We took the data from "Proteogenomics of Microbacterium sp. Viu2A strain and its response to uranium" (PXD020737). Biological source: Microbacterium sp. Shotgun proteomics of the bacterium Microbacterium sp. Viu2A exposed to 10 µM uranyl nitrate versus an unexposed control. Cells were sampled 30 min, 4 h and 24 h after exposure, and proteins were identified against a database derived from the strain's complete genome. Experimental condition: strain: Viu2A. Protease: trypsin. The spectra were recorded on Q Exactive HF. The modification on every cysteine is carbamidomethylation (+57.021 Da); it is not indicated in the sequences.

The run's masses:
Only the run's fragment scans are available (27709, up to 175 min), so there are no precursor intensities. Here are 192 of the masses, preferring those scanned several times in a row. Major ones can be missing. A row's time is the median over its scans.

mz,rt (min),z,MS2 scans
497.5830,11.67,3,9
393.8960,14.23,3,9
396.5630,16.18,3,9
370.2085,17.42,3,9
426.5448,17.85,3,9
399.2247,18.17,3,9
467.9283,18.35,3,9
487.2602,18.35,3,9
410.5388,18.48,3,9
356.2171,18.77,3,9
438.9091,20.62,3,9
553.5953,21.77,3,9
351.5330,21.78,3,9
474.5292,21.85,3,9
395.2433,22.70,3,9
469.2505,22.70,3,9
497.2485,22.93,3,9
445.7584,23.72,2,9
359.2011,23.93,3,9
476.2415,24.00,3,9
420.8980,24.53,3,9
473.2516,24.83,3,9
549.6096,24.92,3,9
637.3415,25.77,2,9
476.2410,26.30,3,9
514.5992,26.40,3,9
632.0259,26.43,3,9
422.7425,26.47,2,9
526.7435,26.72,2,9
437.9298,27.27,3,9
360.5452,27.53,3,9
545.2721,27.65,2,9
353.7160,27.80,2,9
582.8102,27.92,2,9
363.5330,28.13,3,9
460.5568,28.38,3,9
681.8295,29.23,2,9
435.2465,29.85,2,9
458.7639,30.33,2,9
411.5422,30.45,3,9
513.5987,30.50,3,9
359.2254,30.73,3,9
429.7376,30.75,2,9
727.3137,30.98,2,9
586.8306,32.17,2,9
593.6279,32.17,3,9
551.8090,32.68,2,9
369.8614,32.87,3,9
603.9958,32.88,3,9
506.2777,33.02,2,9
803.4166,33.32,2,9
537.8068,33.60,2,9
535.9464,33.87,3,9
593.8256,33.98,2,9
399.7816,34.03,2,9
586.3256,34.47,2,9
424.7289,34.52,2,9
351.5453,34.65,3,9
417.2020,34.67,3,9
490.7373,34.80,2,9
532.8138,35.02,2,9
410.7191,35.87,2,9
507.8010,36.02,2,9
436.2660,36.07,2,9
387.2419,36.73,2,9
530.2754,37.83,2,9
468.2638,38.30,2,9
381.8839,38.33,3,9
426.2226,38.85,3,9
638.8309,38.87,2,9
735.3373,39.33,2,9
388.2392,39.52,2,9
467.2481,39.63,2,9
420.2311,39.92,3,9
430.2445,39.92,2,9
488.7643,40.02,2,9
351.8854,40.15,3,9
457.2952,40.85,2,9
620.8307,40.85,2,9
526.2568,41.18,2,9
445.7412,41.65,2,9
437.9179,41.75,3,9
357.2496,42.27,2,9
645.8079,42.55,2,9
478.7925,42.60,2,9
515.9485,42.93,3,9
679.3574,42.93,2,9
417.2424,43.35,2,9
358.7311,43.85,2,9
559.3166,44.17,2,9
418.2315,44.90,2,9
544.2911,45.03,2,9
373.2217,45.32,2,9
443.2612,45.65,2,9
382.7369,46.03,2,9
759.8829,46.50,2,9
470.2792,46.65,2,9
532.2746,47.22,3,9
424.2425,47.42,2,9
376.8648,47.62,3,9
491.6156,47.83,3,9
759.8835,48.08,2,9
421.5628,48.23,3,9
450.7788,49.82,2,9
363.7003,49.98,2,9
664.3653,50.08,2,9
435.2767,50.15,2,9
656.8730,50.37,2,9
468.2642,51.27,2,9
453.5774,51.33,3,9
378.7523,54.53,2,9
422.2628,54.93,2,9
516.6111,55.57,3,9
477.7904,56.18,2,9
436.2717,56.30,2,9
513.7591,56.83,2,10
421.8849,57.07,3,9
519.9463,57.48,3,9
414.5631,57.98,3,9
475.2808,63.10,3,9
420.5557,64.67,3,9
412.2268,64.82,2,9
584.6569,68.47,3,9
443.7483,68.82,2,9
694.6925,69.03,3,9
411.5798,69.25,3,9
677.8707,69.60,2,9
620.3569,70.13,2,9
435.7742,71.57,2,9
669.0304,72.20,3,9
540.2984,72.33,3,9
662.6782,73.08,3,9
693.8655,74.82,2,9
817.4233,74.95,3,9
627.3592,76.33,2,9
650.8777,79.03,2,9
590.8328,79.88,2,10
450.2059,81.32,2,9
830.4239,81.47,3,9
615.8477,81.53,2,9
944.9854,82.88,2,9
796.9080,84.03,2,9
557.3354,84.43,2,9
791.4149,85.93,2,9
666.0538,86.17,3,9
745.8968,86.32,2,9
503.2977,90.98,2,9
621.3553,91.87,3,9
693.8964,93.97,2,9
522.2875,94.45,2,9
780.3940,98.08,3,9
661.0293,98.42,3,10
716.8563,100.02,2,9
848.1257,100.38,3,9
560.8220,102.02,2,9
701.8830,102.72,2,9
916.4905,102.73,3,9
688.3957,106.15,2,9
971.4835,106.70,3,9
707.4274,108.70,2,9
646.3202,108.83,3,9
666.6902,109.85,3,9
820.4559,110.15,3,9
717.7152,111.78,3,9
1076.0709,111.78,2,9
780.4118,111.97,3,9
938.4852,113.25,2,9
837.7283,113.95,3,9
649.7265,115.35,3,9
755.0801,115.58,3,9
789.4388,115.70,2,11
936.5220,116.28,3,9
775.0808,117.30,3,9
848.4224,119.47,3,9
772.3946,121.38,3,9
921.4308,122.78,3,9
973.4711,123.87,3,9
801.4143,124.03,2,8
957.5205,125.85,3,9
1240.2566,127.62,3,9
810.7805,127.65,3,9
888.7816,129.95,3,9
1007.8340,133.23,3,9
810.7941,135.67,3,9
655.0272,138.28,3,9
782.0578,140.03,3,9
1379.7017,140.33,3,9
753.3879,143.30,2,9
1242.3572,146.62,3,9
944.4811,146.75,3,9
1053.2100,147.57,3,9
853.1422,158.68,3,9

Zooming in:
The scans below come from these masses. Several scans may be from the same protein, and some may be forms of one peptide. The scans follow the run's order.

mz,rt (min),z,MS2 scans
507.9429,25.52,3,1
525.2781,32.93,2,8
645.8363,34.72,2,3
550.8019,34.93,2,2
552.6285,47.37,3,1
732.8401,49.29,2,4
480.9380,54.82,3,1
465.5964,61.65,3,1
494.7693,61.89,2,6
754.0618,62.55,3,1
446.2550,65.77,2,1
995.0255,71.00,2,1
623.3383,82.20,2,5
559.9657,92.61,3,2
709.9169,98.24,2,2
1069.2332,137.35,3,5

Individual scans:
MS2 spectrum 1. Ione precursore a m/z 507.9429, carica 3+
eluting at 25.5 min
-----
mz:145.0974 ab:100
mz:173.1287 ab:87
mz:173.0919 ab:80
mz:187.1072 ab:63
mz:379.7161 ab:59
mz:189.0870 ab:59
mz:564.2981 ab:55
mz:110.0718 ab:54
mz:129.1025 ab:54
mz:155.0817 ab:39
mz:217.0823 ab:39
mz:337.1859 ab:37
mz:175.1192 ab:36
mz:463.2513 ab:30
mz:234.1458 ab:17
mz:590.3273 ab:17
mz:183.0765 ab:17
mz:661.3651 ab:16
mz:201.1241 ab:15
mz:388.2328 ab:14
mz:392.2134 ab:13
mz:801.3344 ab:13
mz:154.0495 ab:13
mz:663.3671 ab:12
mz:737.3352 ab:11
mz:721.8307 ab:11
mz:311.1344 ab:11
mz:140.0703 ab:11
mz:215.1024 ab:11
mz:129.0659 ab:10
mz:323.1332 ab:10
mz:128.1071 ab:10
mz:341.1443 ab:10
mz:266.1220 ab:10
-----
Proposed peptide: TATAKDGLTVTASASK (confidence 90%)
From: Htaa domain-containing protein (F6W70_11720, A0AAD3X0I5, Microbacterium maritypicum)
Labelled peaks: {"a2": 145.10, "b2": 173.09, "y6": 564.30, "y1-H2O": 129.10, "b2-H2O": 155.08, "y5": 463.25, "y2": 234.15, "y4": 392.21, "y7": 663.37}

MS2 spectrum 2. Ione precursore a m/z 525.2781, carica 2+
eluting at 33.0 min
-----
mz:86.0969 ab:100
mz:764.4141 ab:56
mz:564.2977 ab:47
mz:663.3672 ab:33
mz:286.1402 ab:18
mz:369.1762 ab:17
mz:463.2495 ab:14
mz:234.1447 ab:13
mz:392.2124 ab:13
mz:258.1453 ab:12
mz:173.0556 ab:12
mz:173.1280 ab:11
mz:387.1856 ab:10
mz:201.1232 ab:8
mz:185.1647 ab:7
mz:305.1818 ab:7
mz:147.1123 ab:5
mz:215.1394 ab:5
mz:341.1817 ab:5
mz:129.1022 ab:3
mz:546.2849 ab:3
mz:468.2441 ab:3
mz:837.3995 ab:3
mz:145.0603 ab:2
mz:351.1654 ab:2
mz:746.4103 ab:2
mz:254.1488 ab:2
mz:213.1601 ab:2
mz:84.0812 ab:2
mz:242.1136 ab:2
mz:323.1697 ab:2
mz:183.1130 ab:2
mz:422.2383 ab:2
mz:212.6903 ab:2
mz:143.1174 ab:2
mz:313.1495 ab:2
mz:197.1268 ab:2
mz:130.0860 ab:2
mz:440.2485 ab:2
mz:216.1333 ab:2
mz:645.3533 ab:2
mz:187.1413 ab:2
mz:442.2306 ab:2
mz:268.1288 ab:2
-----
Relative to scan 1, the neutral mass is about 472.27 Da lighter. The peaks in common include scan 1's y2, y4, y5, y6 and y7.
Proposed peptide: DGLTVTASASK (confidence 99%)
From: Htaa domain-containing protein (F6W70_11720, A0AAD3X0I5, Microbacterium maritypicum)
Labelled peaks: {"imm. L/I": 86.10, "y8": 764.41, "y6": 564.30, "y7": 663.37, "b3": 286.14, "b4-H2O": 369.18, "y5": 463.25, "y2": 234.14, "y4": 392.21, "a3": 258.15, "b2": 173.06, "int(TV-CO)": 173.13, "b4": 387.19, "int(TV)": 201.12, "y3": 305.18, "y1": 147.11, "int(LT)": 215.14, "y1-H2O": 129.10, "y6-H2O": 546.28, "b5-H2O": 468.24, "a2": 145.06, "y8-H2O": 746.41, "imm. K-NH3": 84.08, "int(TV-H2O)": 183.11, "int(LT-H2O)": 197.13, "y1-NH3": 130.09, "y2-H2O": 216.13, "y7-H2O": 645.35, "b3-H2O": 268.13}

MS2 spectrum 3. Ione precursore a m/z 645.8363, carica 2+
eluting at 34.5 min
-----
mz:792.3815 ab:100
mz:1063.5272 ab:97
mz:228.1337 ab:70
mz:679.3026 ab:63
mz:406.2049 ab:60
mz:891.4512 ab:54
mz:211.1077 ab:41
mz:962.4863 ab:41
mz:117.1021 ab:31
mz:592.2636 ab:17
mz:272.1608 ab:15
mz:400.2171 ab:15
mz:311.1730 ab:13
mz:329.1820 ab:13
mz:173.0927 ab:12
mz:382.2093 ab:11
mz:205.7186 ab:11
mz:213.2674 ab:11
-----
Proposed peptide: VQTAVLSADGSSR (confidence 99%)
From: Flotillin (MLI01_29580, A0A4Y4BDU8, Microbacterium maritypicum)
Labelled peaks: {"y8": 792.38, "y11": 1063.53, "b2": 228.13, "y7": 679.30, "y4": 406.20, "y9": 891.45, "b2-NH3": 211.11, "y10": 962.49, "y6": 592.26, "int(TAV)": 272.16, "b4": 400.22, "b3-H2O": 311.17, "b3": 329.18, "int(TA)": 173.09, "b4-H2O": 382.21}

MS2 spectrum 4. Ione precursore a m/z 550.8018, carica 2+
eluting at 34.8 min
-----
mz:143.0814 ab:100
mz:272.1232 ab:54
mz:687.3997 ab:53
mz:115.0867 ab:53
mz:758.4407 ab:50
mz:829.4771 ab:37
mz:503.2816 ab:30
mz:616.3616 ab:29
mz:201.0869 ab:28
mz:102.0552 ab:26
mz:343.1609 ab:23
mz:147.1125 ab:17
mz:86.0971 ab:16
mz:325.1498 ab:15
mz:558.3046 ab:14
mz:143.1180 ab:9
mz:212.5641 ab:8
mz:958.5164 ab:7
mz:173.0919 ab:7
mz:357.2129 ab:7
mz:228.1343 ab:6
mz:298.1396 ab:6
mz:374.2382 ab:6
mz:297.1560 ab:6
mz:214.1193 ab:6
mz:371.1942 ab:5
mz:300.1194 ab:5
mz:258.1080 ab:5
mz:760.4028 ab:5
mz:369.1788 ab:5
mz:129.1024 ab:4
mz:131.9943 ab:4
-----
Proposed peptide: AAEAAAIEQVK (confidence 99%)
From: Flotillin (MLI01_29580, A0A4Y4BDU8, Microbacterium maritypicum)
Labelled peaks: {"b2": 143.08, "b3": 272.12, "y6": 687.40, "a2": 115.09, "y7": 758.44, "y8": 829.48, "y4": 503.28, "y5": 616.36, "int(AE)": 201.09, "imm. E": 102.06, "b4": 343.16, "y1": 147.11, "imm. L/I": 86.10, "b4-H2O": 325.15, "y9": 958.52, "int(AE-CO)": 173.09, "y3-NH3": 357.21, "int(QV)": 228.13, "y3": 374.24, "int(AAA)": 214.12, "int(IEQ)": 371.19, "int(EQ)": 258.11, "y1-H2O": 129.10}

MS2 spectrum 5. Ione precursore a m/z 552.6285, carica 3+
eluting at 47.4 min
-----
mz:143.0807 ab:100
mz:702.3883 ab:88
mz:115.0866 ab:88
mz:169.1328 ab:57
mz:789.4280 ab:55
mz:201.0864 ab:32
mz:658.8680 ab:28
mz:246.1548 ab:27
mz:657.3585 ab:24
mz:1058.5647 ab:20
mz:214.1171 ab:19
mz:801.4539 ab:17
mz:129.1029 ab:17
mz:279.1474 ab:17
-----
Proposed peptide: AAEAAAIEQVKQAEAR (confidence 90%)
From: Flotillin (MLI01_29580, A0A4Y4BDU8, Microbacterium maritypicum)
Labelled peaks: {"b2": 143.08, "y6": 702.39, "a2": 115.09, "int(AE)": 201.09, "y2": 246.15, "y12++": 657.36, "int(AAA)": 214.12, "y7": 801.45}

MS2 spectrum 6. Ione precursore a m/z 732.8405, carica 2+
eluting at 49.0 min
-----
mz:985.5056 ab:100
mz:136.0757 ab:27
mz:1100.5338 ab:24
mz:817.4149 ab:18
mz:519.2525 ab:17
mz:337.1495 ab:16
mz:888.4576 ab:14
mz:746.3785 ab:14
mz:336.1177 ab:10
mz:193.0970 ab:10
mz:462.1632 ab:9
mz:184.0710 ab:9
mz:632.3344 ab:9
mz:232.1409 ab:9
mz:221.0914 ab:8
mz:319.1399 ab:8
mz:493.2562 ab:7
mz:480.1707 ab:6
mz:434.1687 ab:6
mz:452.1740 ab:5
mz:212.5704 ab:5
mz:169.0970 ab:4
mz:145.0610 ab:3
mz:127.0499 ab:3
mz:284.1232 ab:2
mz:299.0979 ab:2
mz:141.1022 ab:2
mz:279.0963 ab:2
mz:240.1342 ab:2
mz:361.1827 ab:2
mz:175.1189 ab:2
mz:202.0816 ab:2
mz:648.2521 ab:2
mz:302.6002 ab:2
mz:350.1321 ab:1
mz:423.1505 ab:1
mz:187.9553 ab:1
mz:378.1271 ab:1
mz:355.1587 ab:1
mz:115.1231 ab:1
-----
Proposed peptide: GSGYDPAANLGTEGR (confidence 99%)
From: Htaa domain-containing protein (F6W70_11720, A0AAD3X0I5, Microbacterium maritypicum)
Labelled peaks: {"y10": 985.51, "imm. Y": 136.08, "y11": 1100.53, "y8": 817.41, "y5": 519.25, "y9": 888.46, "y7": 746.38, "int(GYD)": 336.12, "int(GY-CO)": 193.10, "b5-H2O": 462.16, "b3-H2O": 184.07, "y6": 632.33, "y2": 232.14, "int(GY)": 221.09, "y10++": 493.26, "b5": 480.17, "a5": 452.17, "int(PA)": 169.10, "b2": 145.06, "b2-H2O": 127.05, "int(DPA)": 284.12, "int(PA-CO)": 141.10, "int(YD)": 279.10, "int(PAA)": 240.13, "y3": 361.18, "y1": 175.12, "b3": 202.08, "int(SGYD)": 423.15, "int(DPAA)": 355.16}

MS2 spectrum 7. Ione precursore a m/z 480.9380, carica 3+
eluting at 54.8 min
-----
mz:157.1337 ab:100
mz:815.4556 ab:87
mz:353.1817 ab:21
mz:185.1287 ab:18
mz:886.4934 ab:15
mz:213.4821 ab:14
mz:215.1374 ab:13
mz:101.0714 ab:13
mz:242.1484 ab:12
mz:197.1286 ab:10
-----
Proposed peptide: ALELQAPGVMQRK (confidence 90%)
From: F0F1 ATP synthase subunit alpha (atpA, A0ACD4B1R8, Microbacterium maritypicum)
Labelled peaks: {"a2": 157.13, "y7": 815.46, "b2": 185.13, "y8": 886.49, "imm. Q": 101.07, "int(LQ)": 242.15}

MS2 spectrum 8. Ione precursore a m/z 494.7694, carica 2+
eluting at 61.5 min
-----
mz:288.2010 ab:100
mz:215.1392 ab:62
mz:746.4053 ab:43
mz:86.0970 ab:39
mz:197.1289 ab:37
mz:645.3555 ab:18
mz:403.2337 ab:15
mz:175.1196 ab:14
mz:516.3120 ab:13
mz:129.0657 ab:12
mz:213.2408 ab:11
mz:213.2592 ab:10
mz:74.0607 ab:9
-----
Proposed peptide: EITELDLR (confidence 99%)
From: Aspartate ammonia-lyase (aspA, A0A4Y4B858, Microbacterium maritypicum)
Labelled peaks: {"y2": 288.20, "a2": 215.14, "y6": 746.41, "imm. L/I": 86.10, "y5": 645.36, "y3": 403.23, "y1": 175.12, "y4": 516.31, "imm. T": 74.06}

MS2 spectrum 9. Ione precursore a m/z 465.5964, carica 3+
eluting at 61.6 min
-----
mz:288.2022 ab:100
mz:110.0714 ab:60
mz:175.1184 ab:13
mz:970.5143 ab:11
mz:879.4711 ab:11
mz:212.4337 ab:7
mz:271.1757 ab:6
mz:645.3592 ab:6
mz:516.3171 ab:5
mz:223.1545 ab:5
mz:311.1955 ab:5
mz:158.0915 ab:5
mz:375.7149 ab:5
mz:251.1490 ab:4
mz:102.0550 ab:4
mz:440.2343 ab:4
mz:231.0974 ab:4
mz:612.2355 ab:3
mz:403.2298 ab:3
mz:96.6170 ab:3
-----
Relative to scan 8, this peptide measures about 406.24 Da heavier. The peaks in common include that scan's y1, y2, y3, y4 and y5.
Proposed peptide: HLREITELDLR (confidence 99%)
From: Aspartate ammonia-lyase (aspA, A0A4Y4B858, Microbacterium maritypicum)
Labelled peaks: {"y2": 288.20, "imm. H": 110.07, "y1": 175.12, "y8-H2O": 970.51, "b7": 879.47, "y2-NH3": 271.18, "y5": 645.36, "y4": 516.32, "a2": 223.15, "y1-NH3": 158.09, "b6++": 375.71, "b2": 251.15, "imm. E": 102.06, "b7++": 440.23, "int(TE)": 231.10, "y3": 403.23}

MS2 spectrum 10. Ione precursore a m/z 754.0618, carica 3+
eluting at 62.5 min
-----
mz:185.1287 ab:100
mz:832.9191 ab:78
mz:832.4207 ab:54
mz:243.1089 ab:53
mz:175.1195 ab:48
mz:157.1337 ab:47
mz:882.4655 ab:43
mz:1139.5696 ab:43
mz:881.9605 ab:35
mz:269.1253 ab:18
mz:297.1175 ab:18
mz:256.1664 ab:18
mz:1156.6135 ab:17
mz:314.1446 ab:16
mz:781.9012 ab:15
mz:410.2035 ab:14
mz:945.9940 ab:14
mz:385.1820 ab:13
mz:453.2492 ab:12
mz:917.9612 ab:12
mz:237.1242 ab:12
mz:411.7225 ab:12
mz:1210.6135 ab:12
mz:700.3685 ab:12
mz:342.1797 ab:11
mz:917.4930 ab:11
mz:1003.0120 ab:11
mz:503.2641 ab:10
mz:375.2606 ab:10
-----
Proposed peptide: IAANGAVTYTAAPAALTAEGRDR (confidence 99%)
From: Htaa domain-containing protein (F6W70_11720, A0AAD3X0I5, Microbacterium maritypicum)
Labelled peaks: {"b2": 185.13, "y16++ iso1": 832.92, "y16++": 832.42, "int(ANG)": 243.11, "y1": 175.12, "a2": 157.13, "y17++ iso1": 882.47, "y11-NH3": 1139.57, "y17++": 881.96, "b3": 256.17, "y11": 1156.61, "int(AANG)": 314.14, "y15++": 781.90, "b5-NH3": 410.20, "y19++": 945.99, "y12-NH3": 1210.61, "y14++": 700.37, "int(NGAV)": 342.18, "y8": 917.49, "y20++": 1003.01, "y4": 503.26}

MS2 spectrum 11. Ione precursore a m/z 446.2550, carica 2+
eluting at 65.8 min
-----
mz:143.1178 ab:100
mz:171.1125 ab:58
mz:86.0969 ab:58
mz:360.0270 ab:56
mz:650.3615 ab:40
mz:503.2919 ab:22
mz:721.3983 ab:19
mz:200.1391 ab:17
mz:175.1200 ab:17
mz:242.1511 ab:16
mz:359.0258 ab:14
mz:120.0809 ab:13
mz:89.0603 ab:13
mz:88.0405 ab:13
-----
Proposed peptide: GLAFTLNR (confidence 99%)
From: Htaa domain-containing protein (F6W70_11720, A0AAD3X0I5, Microbacterium maritypicum)
Labelled peaks: {"a2": 143.12, "b2": 171.11, "imm. L/I": 86.10, "y5": 650.36, "y4": 503.29, "y6": 721.40, "y1": 175.12, "b3": 242.15, "imm. F": 120.08}

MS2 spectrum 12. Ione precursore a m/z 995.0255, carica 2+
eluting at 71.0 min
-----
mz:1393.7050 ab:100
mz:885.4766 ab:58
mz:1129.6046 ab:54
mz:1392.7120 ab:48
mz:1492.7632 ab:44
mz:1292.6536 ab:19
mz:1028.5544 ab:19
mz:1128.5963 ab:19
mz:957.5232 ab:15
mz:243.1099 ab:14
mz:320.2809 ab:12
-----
Proposed peptide: IAANGAVTYTAAPAALTAEGR (confidence 60%)
From: Htaa domain-containing protein (F6W70_11720, A0AAD3X0I5, Microbacterium maritypicum), if the peptide is right
Labelled peaks: {"y9": 885.48, "y14": 1392.71, "y12": 1128.60, "int(ANG)": 243.11}

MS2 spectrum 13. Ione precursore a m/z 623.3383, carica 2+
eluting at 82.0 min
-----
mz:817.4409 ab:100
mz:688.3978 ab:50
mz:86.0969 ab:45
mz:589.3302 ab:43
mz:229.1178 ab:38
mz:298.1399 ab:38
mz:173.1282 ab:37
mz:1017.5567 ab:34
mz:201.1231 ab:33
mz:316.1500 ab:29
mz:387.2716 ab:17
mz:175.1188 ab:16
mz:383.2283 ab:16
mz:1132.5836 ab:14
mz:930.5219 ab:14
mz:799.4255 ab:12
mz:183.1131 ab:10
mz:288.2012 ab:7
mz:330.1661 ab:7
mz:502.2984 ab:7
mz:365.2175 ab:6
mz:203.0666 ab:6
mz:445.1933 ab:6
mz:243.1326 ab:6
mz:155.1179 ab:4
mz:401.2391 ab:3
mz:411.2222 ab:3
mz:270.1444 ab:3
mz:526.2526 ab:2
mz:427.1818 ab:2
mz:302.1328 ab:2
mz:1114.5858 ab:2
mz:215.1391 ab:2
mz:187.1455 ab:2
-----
Proposed peptide: LDSIEVSDVLR (confidence 99%)
From: F0F1 ATP synthase subunit alpha (atpA, A0ACD4B1R8, Microbacterium maritypicum)
Labelled peaks: {"y7": 817.44, "y6": 688.40, "imm. L/I": 86.10, "y5": 589.33, "b2": 229.12, "b3-H2O": 298.14, "y9": 1017.56, "a2": 201.12, "b3": 316.15, "y3": 387.27, "y1": 175.12, "y10": 1132.58, "y8": 930.52, "y7-H2O": 799.43, "y2": 288.20, "int(SIE)": 330.17, "y4": 502.30, "int(DS)": 203.07, "int(DSIE)": 445.19, "int(IE)": 243.13, "b4-H2O": 411.22, "int(VSD)": 302.13, "int(IE-CO)": 215.14}

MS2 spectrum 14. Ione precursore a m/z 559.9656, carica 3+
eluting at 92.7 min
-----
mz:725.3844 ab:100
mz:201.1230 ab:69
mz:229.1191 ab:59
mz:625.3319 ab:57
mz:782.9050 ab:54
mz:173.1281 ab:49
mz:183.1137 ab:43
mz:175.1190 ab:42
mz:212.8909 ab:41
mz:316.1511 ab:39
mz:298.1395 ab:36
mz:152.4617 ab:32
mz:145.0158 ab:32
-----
Relative to scan 13, the neutral mass is about 432.21 Da heavier. Recurring here: scan 13's b2, b3 and y1.
Proposed peptide: LDSIEVSDVLRFER (confidence 85%)
From: F0F1 ATP synthase subunit alpha (atpA, A0ACD4B1R8, Microbacterium maritypicum)
Labelled peaks: {"y12++": 725.38, "a2": 201.12, "b2": 229.12, "y10++": 625.33, "y13++": 782.91, "y1": 175.12, "b3": 316.15, "b3-H2O": 298.14}

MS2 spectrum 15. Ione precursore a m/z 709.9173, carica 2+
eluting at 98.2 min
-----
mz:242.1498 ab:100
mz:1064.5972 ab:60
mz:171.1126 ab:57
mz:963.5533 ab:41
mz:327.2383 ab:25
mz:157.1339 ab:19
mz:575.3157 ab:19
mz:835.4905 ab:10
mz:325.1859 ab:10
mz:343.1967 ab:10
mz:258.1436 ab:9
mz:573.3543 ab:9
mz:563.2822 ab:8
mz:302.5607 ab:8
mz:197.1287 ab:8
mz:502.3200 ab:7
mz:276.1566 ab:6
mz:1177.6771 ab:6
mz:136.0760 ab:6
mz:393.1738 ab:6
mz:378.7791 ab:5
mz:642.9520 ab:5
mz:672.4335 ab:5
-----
Proposed peptide: LGAITGAYVALIEK (confidence 99%)
From: Htaa domain-containing protein (F6W70_11720, A0AAD3X0I5, Microbacterium maritypicum)
Labelled peaks: {"b3": 242.15, "y10": 1064.60, "b2": 171.11, "y9": 963.55, "y7": 835.49, "int(GAIT)": 343.20, "y2-H2O": 258.14, "y5": 573.35, "y4": 502.32, "y2": 276.16, "y11": 1177.68, "imm. Y": 136.08, "int(TGAY)": 393.17, "y6": 672.43}

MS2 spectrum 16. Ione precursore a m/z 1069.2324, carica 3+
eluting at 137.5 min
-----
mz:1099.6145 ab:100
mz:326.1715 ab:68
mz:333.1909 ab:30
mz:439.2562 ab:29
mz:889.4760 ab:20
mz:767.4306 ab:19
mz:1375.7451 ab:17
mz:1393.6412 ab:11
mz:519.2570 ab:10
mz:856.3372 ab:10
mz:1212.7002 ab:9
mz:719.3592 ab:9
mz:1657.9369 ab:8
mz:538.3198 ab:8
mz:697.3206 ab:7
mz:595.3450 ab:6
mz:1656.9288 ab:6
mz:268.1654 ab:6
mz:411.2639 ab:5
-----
Proposed peptide: GVPIDIVTDQTSAHDPLAYLPLGITVADWK (confidence 90%)
From: Urocanate hydratase (hutU, A0AAJ6ANV2, Microbacterium maritypicum)
Labelled peaks: {"y10": 1099.61, "int(PID)": 326.17, "y2": 333.19, "int(PIDI)": 439.26, "y8": 889.48, "y12": 1375.75, "y4": 519.26, "y11": 1212.70, "y15 iso1": 1657.94, "int(PIDIV)": 538.32, "b6": 595.35, "y15": 1656.93, "int(PLG)": 268.17}

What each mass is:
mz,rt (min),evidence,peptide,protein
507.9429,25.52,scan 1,TATAKDGLTVTASASK,Htaa domain-containing protein (A0AAD3X0I5)
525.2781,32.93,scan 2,DGLTVTASASK,Htaa domain-containing protein (A0AAD3X0I5)
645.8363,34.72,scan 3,VQTAVLSADGSSR,Flotillin (A0A4Y4BDU8)
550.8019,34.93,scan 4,AAEAAAIEQVK,Flotillin (A0A4Y4BDU8)
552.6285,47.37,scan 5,AAEAAAIEQVKQAEAR,Flotillin (A0A4Y4BDU8)
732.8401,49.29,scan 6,GSGYDPAANLGTEGR,Htaa domain-containing protein (A0AAD3X0I5)
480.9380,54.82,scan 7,ALELQAPGVMQRK,atpA
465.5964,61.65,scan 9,HLREITELDLR,aspA
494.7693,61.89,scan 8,EITELDLR,aspA
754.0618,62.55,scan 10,IAANGAVTYTAAPAALTAEGRDR,Htaa domain-containing protein (A0AAD3X0I5)
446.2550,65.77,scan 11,GLAFTLNR,Htaa domain-containing protein (A0AAD3X0I5)
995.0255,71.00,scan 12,IAANGAVTYTAAPAALTAEGR (uncertain),"Htaa domain-containing protein (A0AAD3X0I5), if the peptide is right"
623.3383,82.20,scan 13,LDSIEVSDVLR,atpA
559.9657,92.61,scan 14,LDSIEVSDVLRFER,atpA
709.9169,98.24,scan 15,LGAITGAYVALIEK,Htaa domain-containing protein (A0AAD3X0I5)
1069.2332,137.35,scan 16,GVPIDIVTDQTSAHDPLAYLPLGITVADWK,hutU

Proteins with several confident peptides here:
- Scans 1, 2, 6, 10, 11 and 15: 6 peptides of Htaa domain-containing protein (F6W70_11720, A0AAD3X0I5, Microbacterium maritypicum). These scans cover residues 231-245, 368-397, 999-1021 and 1150-1157 of its 1398 residues. Scan 12 may belong here too.
- Scans 3, 4 and 5: 3 peptides of Flotillin (MLI01_29580, A0A4Y4BDU8, Microbacterium maritypicum). These scans cover residues 53-65 and 328-343 of its 534 residues.
- Scans 7, 13 and 14: 3 peptides of F0F1 ATP synthase subunit alpha (atpA, A0ACD4B1R8, Microbacterium maritypicum). These scans cover residues 132-144 and 457-470 of its 546 residues.
- Scans 8 and 9: 2 peptides of Aspartate ammonia-lyase (aspA, A0A4Y4B858, Microbacterium maritypicum). These scans cover residues 255-265 of its 486 residues.